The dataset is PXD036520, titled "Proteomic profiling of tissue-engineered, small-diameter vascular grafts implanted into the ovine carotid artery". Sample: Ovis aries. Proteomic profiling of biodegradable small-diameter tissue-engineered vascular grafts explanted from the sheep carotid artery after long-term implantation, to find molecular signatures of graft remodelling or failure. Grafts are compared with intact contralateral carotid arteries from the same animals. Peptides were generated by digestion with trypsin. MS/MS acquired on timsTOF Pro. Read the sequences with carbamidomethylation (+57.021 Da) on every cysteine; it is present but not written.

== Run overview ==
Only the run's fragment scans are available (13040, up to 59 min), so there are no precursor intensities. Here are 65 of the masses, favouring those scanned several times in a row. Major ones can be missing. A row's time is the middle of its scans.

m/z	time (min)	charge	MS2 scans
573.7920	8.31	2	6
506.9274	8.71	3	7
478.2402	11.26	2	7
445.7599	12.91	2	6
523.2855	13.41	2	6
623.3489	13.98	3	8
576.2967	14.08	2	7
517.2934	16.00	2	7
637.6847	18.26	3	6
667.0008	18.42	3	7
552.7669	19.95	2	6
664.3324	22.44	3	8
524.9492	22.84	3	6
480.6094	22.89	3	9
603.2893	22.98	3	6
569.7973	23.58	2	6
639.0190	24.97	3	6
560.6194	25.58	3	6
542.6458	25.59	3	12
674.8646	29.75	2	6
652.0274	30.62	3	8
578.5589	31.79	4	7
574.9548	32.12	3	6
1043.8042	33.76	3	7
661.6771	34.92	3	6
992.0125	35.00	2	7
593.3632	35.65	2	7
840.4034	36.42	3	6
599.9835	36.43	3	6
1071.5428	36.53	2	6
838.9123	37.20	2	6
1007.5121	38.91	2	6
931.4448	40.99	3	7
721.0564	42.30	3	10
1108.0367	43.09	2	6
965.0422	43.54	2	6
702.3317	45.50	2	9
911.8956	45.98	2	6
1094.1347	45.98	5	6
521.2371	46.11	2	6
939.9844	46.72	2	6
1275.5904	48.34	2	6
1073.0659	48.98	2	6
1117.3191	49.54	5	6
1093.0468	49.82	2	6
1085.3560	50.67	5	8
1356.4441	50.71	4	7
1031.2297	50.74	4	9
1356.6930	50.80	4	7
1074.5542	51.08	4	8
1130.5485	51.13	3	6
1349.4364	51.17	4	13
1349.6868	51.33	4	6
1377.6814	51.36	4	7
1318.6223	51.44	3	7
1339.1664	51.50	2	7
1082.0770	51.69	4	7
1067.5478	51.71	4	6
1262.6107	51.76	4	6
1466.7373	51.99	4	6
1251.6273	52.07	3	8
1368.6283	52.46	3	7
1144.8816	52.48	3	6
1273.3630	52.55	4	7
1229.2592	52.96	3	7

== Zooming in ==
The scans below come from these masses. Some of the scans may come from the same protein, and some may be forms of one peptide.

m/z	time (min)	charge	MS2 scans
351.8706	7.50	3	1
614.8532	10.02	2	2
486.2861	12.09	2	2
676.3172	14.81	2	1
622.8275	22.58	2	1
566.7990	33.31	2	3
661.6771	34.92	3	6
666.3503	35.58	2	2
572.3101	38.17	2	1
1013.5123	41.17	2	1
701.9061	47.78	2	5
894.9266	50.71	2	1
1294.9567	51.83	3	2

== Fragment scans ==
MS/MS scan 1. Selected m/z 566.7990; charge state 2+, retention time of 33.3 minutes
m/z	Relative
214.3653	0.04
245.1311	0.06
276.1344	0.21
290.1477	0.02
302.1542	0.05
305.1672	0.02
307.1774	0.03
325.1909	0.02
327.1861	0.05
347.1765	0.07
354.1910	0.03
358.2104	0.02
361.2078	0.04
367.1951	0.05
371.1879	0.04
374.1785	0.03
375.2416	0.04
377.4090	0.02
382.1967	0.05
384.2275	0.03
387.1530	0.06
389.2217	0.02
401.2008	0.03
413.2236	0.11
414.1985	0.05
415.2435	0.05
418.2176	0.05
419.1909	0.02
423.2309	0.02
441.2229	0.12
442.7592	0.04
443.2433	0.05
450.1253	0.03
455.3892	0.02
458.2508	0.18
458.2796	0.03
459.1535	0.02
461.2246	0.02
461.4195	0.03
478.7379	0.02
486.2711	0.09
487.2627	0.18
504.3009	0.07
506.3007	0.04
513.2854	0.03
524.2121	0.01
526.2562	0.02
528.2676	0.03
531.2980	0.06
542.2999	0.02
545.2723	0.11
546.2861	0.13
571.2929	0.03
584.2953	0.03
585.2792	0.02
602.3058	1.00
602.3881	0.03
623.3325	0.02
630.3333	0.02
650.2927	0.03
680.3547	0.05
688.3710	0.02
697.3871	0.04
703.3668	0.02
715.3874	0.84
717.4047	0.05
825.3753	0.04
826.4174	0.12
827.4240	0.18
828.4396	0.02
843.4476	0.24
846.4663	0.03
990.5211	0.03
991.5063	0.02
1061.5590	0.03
Best hit: AAFQLGSPWR (prob. 0.99)
Protein: Aldehyde dehydrogenase 2 family member (ALDH2, A0AC11D0X2)
Labelled peaks: internal-FQ 276.13, b3+ 290.15, internal-FQL 389.22, y7-H2O++ 413.22, y3-NH3+ 441.22, y3+ 458.25, b5-H2O+ 513.29, b5+ 531.30, y4+ 545.27, b6-NH3+ 571.29, y5-H2O+ 584.30, y5-NH3+ 585.28, y5+ 602.31, y6-H2O+ 697.39, y6+ 715.39, y7-NH3+ 826.42, y7+ 843.45, y8+ 990.52, y9+ 1061.56

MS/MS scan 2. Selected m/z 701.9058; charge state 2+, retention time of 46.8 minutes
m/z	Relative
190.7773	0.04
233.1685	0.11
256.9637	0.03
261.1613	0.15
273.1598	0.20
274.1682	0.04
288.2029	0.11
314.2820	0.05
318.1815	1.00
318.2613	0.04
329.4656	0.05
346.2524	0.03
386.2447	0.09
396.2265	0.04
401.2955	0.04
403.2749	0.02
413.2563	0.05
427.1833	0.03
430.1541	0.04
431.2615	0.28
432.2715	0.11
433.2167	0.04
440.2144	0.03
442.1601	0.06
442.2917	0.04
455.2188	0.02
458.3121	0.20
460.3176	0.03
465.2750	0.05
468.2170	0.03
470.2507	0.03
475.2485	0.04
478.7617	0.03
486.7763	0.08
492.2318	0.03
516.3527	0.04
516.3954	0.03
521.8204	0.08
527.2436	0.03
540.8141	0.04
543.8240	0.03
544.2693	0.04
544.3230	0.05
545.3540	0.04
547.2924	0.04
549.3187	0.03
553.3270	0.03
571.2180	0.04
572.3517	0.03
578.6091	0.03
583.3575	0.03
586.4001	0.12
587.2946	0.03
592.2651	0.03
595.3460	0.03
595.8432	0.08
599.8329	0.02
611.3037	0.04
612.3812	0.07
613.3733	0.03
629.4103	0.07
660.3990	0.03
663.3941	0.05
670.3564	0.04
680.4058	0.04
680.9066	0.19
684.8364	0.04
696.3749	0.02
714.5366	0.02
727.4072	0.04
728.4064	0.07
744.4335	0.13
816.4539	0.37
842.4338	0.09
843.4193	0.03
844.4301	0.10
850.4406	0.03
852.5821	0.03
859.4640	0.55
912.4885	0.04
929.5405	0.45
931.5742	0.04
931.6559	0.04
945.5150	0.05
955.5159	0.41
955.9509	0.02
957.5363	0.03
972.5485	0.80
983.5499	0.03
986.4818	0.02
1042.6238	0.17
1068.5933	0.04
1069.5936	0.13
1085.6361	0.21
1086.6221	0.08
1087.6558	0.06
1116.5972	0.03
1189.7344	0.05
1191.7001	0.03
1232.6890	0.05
Best hit: GLFIIDDK(+43.01)GILR (prob. 0.90)
Protein: Peroxiredoxin-1 (JEQ12_000269, A0A836AHS9)
Labelled peaks: internal-LF 261.16, y2+ 288.20, b3+ 318.18, b4-H2O+ 413.26, b4+ 431.26, y4+ 458.31, y8++ 486.78, y5-NH3+ 612.38, y5+ 629.41, y6-NH3+ 727.41, y6+ 744.43, y7-NH3+ 842.43, y7+ 859.46, b8+ 945.52, y8-NH3+ 955.52, y8+ 972.55, y9-NH3+ 1068.59, y9+ 1085.64, y10+ 1232.69

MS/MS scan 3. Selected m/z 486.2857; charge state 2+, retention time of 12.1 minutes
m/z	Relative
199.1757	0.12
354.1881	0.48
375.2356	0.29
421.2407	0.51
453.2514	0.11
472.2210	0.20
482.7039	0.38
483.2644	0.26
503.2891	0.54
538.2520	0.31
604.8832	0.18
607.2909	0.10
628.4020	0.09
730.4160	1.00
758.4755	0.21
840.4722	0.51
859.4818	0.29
Best hit: LQQVQSLR (prob. 0.90)
Protein: DNA fragmentation factor subunit alpha (JEQ12_003714, A0A835ZXF7)
Labelled peaks: y3+ 375.24, y4+ 503.29, y6+ 730.42, y7-H2O+ 840.47

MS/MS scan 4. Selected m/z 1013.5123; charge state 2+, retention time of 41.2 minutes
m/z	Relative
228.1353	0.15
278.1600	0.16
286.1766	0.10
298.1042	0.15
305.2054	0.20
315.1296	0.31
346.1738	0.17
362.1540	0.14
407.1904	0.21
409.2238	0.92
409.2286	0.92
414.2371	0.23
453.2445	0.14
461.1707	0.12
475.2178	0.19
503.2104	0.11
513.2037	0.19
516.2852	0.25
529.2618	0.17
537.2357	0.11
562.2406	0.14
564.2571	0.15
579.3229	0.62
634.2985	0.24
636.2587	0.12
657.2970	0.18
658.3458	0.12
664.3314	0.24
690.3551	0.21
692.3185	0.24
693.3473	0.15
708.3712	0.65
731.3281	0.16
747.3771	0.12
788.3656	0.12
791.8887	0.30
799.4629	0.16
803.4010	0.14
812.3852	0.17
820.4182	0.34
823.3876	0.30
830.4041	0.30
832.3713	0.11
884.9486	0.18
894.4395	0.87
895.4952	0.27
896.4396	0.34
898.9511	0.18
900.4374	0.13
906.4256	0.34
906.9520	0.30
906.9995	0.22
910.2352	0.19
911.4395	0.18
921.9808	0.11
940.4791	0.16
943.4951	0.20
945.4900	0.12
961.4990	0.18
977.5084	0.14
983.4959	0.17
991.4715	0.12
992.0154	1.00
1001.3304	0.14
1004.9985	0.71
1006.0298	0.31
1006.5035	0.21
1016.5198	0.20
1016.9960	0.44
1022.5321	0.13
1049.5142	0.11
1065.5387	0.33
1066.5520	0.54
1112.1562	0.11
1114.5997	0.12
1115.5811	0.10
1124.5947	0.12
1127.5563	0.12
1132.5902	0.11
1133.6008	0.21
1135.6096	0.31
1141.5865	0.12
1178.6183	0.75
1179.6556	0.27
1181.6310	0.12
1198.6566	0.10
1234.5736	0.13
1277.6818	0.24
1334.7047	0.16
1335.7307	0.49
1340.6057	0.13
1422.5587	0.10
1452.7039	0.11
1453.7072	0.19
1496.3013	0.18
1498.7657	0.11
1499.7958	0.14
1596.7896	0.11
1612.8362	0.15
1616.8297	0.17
Best hit: TIAQDYGVLK(+43.01)ADEGISFR (prob. 0.90)
Protein: Peroxiredoxin-1 (JEQ12_000269, A0A836AHS9)
Labelled peaks: b3+ 286.18, internal-AQD 315.13, y3+ 409.22, b4+ 414.24, b5+ 529.26, y5+ 579.32, a6+ 664.33, y6-H2O+ 690.36, b6+ 692.32, y6+ 708.37, b7-H2O+ 731.33, y7+ 823.39, b8-H2O+ 830.40, y8+ 894.44, b9-H2O+ 943.50, b9+ 961.50, prec-NH3++ 1005.00, y9+ 1065.54, b10-H2O+ 1114.60, b10-NH3+ 1115.58, b10+ 1132.59, y10+ 1178.62, y11+ 1277.68, y12+ 1334.70

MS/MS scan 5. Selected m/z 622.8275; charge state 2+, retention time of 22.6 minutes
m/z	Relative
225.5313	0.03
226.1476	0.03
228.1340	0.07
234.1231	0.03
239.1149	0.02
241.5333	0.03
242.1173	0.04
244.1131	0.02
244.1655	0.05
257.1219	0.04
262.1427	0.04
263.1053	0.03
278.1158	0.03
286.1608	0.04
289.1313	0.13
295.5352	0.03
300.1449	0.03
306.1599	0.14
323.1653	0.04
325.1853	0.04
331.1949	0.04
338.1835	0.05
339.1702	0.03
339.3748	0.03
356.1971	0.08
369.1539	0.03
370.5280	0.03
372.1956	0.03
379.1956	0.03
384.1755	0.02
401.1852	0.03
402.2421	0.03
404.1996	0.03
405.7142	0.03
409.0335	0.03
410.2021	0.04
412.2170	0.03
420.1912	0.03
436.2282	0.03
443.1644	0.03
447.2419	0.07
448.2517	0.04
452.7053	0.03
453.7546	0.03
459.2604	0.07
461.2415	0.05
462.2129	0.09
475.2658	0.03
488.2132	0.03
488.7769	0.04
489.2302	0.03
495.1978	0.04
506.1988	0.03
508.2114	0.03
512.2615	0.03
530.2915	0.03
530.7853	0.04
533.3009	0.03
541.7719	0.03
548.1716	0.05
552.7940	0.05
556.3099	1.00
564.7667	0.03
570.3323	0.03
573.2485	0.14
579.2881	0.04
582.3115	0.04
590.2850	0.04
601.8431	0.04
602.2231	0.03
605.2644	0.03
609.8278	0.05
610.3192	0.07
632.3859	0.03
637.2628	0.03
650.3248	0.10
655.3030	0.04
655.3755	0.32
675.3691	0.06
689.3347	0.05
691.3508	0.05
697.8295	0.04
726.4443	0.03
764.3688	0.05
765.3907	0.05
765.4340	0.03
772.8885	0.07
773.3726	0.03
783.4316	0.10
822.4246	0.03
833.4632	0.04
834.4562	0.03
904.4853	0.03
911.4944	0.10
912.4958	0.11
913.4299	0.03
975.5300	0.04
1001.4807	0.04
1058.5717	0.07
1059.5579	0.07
Best hit: WFQQVPGSAPK (prob. 0.99)
Protein: Ig-like domain-containing protein (JEQ12_007507, A0A836CXD6)
Labelled peaks: internal-QV 228.13, y2+ 244.17, internal-QQ 257.12, a2+ 306.16, internal-QVP 325.19, y4+ 402.24, internal-PGSAP 410.20, y9-H2O++ 447.24, y5+ 459.26, b3+ 462.21, y6+ 556.31, b4-NH3+ 573.25, y7+ 655.38, b5+ 689.33, y8-H2O+ 765.43, y8+ 783.43, y9+ 911.49, y9+ isotope 912.50, b8-NH3+ 913.43, b9+ 1001.48, y10+ 1058.57

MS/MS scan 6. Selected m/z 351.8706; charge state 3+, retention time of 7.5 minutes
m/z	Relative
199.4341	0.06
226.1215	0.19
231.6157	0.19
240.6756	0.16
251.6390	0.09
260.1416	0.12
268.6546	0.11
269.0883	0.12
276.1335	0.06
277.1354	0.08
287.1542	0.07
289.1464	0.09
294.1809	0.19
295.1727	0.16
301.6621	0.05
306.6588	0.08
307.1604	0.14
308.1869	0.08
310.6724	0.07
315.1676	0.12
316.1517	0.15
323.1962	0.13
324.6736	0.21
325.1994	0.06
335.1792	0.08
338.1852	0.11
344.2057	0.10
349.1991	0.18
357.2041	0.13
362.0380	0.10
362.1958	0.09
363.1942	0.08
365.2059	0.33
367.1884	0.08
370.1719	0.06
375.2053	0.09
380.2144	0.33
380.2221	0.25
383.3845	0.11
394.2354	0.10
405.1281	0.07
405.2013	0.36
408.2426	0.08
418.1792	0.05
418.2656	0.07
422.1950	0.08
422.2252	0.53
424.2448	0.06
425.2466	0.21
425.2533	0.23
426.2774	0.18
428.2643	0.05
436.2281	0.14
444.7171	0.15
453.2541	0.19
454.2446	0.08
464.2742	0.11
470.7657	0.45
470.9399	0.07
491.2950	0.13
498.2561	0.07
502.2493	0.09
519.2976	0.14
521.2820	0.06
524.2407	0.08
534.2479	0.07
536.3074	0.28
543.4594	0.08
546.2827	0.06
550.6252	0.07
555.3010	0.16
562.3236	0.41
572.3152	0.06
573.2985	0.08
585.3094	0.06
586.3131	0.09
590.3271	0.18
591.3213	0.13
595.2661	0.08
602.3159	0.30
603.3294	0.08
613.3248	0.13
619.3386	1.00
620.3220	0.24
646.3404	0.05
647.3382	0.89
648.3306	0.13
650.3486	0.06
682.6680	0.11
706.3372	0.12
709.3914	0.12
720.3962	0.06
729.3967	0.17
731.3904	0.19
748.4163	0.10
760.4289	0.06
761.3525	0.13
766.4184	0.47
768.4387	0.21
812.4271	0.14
Best hit: IGHRAPQFK (prob. 0.90)
Protein: Peroxiredoxin-1 (JEQ12_000269, A0A836AHS9)
Labelled peaks: y4-NH3++ 251.64, y5-NH3++ 287.15, y2+ 294.18, y6-NH3++ 365.21, b8++ 454.24, b4+ 464.27, y8++ 470.77, y4+ 519.30, y5-NH3+ 573.30, y5+ 590.33, y6-NH3+ 729.40, b7+ 760.43

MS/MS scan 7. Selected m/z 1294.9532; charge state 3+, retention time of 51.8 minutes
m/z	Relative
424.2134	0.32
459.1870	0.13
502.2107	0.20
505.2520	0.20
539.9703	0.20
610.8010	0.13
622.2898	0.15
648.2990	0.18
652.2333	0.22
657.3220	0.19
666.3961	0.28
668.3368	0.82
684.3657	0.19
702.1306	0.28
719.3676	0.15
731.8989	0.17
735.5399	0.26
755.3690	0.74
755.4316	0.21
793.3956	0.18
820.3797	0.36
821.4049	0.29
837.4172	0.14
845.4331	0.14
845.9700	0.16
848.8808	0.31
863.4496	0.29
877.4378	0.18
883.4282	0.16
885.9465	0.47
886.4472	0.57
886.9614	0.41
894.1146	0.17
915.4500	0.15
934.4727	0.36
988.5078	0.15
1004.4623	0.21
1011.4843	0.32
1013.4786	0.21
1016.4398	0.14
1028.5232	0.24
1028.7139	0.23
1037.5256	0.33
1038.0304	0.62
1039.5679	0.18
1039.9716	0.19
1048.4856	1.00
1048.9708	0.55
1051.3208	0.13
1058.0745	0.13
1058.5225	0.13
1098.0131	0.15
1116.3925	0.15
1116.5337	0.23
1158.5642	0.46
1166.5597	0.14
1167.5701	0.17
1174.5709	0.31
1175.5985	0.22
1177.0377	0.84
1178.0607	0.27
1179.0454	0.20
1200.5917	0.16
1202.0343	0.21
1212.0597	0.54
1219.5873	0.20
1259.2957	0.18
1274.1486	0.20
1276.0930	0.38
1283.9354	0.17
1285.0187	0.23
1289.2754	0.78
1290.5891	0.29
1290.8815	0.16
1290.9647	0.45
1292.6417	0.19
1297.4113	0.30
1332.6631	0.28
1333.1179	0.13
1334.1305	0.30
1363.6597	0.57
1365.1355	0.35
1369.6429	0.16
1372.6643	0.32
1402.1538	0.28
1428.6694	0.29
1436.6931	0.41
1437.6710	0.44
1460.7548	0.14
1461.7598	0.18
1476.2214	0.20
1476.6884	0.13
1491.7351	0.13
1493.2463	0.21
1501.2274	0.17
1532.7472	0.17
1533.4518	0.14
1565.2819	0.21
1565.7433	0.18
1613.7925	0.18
Best hit: DLDKANYLSQALQAGTVWVNCYDVFGAQSPFGGYK (prob. 0.90)
Protein: Aldehyde dehydrogenase 2 family member (ALDH2, A0AC11D0X2)
Labelled peaks: y4+ 424.21, b6+ 657.32, y6+ 668.34, y7+ 755.37, b7+ 820.38, b16++ 845.43, y8+ 883.43, b17-H2O++ 885.95, b17-NH3++ 886.45, b8-H2O+ 915.45, y10+ 1011.48, b19-H2O++ 1028.52, b19++ 1037.53, b19++ isotope 1038.03, y11+ 1158.56, b21++ 1174.57, y22++ 1212.06, b11+ 1219.59, y23++ 1276.09, prec-NH3+++ 1289.28, b12+ 1332.66, y13+ 1372.66, b25++ 1436.69, b13+ 1460.75, b13+ isotope 1461.76, b27-H2O++ 1491.74, y29++ 1613.79

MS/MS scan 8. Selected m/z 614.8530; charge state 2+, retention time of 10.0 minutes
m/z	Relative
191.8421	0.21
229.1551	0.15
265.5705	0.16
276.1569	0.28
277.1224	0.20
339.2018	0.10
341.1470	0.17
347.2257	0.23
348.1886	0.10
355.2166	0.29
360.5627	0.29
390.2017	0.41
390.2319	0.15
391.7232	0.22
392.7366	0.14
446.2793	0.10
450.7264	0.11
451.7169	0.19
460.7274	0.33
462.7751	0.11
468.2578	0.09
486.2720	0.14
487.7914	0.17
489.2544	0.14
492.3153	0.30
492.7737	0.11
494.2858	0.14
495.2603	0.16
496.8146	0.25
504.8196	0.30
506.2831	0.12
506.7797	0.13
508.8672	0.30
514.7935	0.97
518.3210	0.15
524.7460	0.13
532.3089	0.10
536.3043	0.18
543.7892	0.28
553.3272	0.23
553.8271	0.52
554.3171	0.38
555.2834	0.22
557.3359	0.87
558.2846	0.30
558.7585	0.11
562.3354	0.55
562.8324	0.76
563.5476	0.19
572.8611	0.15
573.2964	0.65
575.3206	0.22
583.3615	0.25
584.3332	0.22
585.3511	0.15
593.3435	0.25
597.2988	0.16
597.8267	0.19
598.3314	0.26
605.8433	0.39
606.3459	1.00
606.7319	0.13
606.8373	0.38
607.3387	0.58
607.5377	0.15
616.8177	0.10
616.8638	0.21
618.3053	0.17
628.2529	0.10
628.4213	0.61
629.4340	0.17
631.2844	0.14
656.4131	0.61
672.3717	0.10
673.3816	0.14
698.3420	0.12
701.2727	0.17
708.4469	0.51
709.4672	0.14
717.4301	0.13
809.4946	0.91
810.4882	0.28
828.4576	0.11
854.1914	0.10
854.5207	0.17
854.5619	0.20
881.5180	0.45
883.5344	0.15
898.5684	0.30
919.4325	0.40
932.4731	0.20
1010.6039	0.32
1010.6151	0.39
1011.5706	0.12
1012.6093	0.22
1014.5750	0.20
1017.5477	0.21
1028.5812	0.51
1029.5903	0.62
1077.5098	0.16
Best hit: TVTVRVPQKNS (prob. 0.99)
Protein: Aldehyde dehydrogenase 2 family member (ALDH2, A0AC11D0X2)
Labelled peaks: y3+ 348.19, internal-PQKN 468.26, y9-NH3++ 506.28, y9++ 514.79, b10-H2O++ 553.33, b10-NH3++ 553.83, y5-H2O+ 555.28, b5+ 557.34, b10++ 562.34, b10++ isotope 562.83, y5+ 573.30, prec-H2O++ 605.84, prec-NH3++ 606.35, b6+ 656.41, y6+ 672.37, y7+ 828.46, b8+ 881.52, y9-NH3+ 1011.57, y9+ 1028.58, y9+ isotope 1029.59

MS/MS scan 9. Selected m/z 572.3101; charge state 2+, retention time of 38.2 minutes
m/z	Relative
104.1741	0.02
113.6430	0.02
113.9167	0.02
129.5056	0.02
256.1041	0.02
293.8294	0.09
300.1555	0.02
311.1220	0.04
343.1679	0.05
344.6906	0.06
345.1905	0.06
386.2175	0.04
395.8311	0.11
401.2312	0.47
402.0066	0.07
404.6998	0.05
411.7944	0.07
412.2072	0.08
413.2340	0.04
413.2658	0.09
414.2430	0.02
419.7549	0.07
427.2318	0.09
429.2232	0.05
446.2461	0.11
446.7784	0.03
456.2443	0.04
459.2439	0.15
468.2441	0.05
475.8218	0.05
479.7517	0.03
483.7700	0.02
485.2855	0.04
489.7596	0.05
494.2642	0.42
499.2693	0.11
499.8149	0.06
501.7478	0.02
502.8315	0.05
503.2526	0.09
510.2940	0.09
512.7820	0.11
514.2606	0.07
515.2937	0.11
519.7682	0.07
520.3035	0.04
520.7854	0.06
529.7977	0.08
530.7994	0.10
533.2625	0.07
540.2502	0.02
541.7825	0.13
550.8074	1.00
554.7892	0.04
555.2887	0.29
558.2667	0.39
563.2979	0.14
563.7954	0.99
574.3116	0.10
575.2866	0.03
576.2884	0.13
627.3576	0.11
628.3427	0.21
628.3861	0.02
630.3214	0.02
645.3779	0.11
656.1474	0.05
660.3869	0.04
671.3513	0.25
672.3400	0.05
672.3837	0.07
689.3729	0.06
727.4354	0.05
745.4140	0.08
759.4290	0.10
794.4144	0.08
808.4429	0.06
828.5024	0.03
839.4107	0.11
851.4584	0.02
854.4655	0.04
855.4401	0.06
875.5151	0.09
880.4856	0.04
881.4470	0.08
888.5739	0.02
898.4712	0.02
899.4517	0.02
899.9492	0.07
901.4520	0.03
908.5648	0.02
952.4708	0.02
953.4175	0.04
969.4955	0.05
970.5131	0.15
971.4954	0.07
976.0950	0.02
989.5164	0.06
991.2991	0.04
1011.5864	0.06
Best hit: (+43.01)-LADLIERDR (prob. 0.85)
Protein: Aldehyde dehydrogenase 2 family member (ALDH2, A0AC11D0X2)
Labelled peaks: internal-ADL 300.16, y5++ 344.69, y6++ 401.23, y3-NH3+ 429.22, y3+ 446.25, b4+ 456.24, y8++ 494.26, internal-IERD 514.26, y4-NH3+ 558.27, prec-H2O++ 563.30, prec-NH3++ 563.80, y4+ 575.29, y5-NH3+ 671.35, b7+ 854.47, y7-H2O+ 898.47, y7-NH3+ 899.45, b8-NH3+ 952.47, b8+ 969.50

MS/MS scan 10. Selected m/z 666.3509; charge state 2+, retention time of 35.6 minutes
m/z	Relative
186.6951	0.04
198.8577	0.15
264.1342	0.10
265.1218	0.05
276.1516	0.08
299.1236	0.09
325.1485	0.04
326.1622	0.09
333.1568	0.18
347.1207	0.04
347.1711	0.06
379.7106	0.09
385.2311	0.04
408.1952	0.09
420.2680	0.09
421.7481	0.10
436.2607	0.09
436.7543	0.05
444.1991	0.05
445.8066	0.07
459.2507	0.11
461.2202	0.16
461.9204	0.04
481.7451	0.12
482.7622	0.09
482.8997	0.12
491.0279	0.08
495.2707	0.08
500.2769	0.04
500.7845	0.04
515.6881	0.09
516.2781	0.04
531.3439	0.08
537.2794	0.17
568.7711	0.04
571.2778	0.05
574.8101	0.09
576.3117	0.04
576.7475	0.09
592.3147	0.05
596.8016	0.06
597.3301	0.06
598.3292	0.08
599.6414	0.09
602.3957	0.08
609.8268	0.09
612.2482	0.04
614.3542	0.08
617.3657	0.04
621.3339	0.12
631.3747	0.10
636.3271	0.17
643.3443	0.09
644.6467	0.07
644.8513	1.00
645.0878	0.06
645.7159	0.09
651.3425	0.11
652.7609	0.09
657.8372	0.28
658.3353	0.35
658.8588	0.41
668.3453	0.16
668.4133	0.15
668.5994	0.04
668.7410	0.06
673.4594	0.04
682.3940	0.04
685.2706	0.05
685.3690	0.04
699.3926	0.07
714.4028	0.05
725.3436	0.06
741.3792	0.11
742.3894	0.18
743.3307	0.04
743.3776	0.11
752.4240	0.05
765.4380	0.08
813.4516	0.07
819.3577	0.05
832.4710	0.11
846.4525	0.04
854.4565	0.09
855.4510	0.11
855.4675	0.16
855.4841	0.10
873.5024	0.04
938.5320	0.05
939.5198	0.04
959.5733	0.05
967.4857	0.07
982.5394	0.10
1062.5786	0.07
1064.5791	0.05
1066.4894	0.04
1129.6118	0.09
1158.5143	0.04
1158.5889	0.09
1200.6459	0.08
Best hit: (+43.01)-AAFQLGSPWRR (prob. 0.40)
Protein: Aldehyde dehydrogenase 2 family member (ALDH2, A0AC11D0X2), if the peptide is right
Labelled peaks: b3+ 333.16, y6++ 379.71, b4+ 461.22, y8++ 500.28, y4-NH3+ 597.33, y4+ 614.35, prec-NH3++ 657.84, prec-NH3++ isotope 658.34, y6-NH3+ 741.38, y7-NH3+ 854.46, y8-NH3+ 982.54, y9-NH3+ 1129.61, y10-NH3+ 1200.65

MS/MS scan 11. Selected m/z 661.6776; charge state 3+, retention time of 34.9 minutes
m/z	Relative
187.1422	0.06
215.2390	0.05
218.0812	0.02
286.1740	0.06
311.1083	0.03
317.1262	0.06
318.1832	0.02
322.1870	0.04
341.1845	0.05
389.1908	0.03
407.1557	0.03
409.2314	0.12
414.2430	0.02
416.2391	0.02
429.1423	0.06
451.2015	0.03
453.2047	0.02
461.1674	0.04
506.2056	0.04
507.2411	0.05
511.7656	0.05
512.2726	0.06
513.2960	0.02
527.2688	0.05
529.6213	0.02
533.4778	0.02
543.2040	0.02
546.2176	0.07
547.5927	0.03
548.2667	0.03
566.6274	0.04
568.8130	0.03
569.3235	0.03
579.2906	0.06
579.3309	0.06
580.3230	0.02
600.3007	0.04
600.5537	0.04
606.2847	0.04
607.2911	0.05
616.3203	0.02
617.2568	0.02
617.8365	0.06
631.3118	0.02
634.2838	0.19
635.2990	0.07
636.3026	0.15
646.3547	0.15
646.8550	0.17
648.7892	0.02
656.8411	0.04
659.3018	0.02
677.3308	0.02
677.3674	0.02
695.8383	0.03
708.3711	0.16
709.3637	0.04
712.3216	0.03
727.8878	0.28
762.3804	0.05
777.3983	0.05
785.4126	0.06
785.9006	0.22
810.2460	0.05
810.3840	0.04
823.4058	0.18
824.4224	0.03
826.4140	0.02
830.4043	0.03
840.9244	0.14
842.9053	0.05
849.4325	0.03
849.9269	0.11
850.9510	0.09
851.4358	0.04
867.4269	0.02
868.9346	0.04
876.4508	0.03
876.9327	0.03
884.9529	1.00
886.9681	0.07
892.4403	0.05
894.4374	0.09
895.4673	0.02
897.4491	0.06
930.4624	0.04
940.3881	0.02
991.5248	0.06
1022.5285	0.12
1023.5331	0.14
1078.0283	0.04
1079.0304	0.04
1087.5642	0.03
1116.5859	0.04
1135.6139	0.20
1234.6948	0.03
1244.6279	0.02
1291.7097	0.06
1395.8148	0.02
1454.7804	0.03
Against scan 4, this peptide measures about 43.00 Da lighter. Recurring here: that scan's b3+, y5+, y6+, y7+ and y8+. Moved by the same mass: scan 4's y9+ to 1022.53, y10+ to 1135.61, y11+ to 1234.69, y12+ to 1291.71.
Best hit: TIAQDYGVLKADEGISFR (prob. 0.99)
Protein: Peroxiredoxin-1 (JEQ12_000269, A0A836AHS9)
Labelled peaks: a2+ 187.14, b3+ 286.17, y2+ 322.19, internal-QDY 407.16, y9++ 511.77, y15+++ 566.63, y5+ 579.33, y11++ 617.84, y12++ 646.35, y12++ isotope 646.86, y6+ 708.37, y13++ 727.89, y14++ 785.41, y7+ 823.41, b8-H2O+ 830.40, y15-NH3++ 840.92, y15++ 849.43, y16-NH3++ 876.45, y16++ 884.95, y8+ 894.44, y9+ 1022.53, y9+ isotope 1023.53, y10+ 1135.61, y11+ 1234.69, y12+ 1291.71, y13+ 1454.78

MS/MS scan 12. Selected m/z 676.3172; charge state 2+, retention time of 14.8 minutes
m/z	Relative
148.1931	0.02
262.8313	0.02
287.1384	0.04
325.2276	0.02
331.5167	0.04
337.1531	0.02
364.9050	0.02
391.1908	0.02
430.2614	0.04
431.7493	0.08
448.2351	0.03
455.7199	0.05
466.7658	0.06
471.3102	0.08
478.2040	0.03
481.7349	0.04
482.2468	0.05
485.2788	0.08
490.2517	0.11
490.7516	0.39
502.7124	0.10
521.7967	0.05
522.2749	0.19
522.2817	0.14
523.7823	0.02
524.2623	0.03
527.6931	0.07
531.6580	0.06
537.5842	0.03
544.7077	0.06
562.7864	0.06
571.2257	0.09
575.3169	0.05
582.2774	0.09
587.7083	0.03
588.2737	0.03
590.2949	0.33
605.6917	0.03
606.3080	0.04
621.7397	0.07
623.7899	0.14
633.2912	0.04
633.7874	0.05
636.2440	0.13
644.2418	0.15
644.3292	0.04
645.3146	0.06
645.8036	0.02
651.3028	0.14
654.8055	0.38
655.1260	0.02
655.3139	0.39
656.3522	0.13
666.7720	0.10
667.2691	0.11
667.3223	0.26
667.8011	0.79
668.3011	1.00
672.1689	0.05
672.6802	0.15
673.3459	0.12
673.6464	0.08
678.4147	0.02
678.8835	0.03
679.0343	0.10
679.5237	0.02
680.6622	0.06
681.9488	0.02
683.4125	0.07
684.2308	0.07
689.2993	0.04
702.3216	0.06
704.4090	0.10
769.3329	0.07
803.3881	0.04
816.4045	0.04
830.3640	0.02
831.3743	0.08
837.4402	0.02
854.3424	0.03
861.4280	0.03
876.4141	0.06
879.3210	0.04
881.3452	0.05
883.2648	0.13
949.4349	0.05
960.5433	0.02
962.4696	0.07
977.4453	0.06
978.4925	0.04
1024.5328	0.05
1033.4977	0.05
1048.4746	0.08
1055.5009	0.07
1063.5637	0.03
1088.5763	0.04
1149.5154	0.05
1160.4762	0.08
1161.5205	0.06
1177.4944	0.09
Best hit: (+43.01)-EAETRAEFAER (prob. 0.80)
Protein: Tropomyosin alpha-4 chain (JEQ12_009056, A0A6P3E0T4), if the peptide is right
Labelled peaks: y2-NH3+ 287.14, y8-NH3++ 481.73, y8++ 490.25, y4+ 522.27, y10++ 590.29, y5-H2O+ 633.29, y5+ 651.30, prec-H2O++ 667.32, prec-NH3++ 667.80, prec-NH3++ isotope 668.30, b7+ 830.36, y7-NH3+ 861.43, a8+ 949.43, y8-NH3+ 962.47, b8+ 977.45, b9+ 1048.47, a10+ 1149.52, b10-NH3+ 1160.48, b10+ 1177.49

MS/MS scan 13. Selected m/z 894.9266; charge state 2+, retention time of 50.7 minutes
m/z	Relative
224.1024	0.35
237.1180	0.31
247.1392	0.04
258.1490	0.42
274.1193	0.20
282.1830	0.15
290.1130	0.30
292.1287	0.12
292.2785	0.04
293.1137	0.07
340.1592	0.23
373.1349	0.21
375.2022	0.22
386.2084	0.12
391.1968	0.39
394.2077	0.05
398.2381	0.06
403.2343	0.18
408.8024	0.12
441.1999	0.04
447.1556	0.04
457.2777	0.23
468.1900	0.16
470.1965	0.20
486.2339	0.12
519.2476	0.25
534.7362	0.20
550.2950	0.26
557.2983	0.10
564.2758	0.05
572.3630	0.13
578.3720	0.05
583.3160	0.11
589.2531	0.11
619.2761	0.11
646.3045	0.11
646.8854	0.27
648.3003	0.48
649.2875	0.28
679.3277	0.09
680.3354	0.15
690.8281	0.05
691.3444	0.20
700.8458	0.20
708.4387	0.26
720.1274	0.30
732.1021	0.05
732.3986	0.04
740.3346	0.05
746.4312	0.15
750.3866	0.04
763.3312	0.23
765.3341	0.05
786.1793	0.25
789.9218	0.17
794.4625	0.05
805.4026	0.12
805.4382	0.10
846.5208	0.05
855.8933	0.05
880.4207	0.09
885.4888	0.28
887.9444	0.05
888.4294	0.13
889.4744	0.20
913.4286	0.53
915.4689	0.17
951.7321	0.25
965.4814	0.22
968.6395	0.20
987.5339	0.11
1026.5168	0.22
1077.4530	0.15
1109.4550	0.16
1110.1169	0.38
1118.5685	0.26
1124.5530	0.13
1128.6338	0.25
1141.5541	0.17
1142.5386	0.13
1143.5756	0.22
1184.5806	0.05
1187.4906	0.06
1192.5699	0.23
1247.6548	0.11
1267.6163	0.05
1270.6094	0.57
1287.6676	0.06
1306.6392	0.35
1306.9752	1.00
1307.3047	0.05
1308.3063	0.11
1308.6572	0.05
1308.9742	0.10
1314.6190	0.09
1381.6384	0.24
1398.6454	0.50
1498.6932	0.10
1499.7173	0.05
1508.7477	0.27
Best hit: (+43.01)-TFVQEDIYAEFVER (prob. 0.90)
Protein: Aldehyde dehydrogenase 2 family member (ALDH2, A0AC11D0X2)
Labelled peaks: b2-H2O+ 274.12, b2+ 292.13, internal-QED 373.13, internal-FVQ 375.20, y3-NH3+ 386.21, b3+ 391.20, y3+ 403.23, b4+ 519.25, y4+ 550.30, b5+ 648.30, y5+ 679.33, y11-H2O++ 690.83, y6+ 750.39, b6+ 763.33, y7+ 913.43, y8+ 1026.52, y9+ 1141.55, y10+ 1270.61, y11-NH3+ 1381.64, y11+ 1398.65

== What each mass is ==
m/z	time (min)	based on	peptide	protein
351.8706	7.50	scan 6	IGHRAPQFK	Peroxiredoxin-1 (A0A836AHS9)
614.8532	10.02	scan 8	TVTVRVPQKNS	ALDH2
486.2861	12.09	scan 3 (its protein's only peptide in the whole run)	LQQVQSLR	DNA fragmentation factor subunit alpha (A0A835ZXF7) (rests on one peptide)
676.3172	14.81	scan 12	(+43.01)-EAETRAEFAER (uncertain)	Tropomyosin alpha-4 chain (A0A6P3E0T4), if the peptide is right
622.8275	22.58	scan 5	WFQQVPGSAPK	Ig-like domain-containing protein (A0A836CXD6)
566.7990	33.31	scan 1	AAFQLGSPWR	ALDH2
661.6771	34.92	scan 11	TIAQDYGVLKADEGISFR	Peroxiredoxin-1 (A0A836AHS9)
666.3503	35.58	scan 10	(+43.01)-AAFQLGSPWRR (only a guess)	ALDH2, if the peptide is right
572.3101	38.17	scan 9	(+43.01)-LADLIERDR	ALDH2
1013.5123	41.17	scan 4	TIAQDYGVLK(+43.01)ADEGISFR	Peroxiredoxin-1 (A0A836AHS9)
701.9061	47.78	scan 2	GLFIIDDK(+43.01)GILR	Peroxiredoxin-1 (A0A836AHS9)
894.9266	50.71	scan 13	(+43.01)-TFVQEDIYAEFVER	ALDH2
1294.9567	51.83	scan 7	DLDKANYLSQALQAGTVWVNCYDVFGAQSPFGGYK	ALDH2

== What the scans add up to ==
- Scans 1, 7, 8, 9 and 13: 5 peptides of Aldehyde dehydrogenase 2 family member (ALDH2, A0AC11D0X2). These scans cover residues 214-223, 237-245, 454-467, 581-615 and 636-646 of its 646 residues. Scan 10 may belong here too.
- Scans 2, 4, 6 and 11: 3 peptides of Peroxiredoxin-1 (JEQ12_000269, A0A836AHS9). These scans cover residues 16-24 and 119-148 of its 207 residues.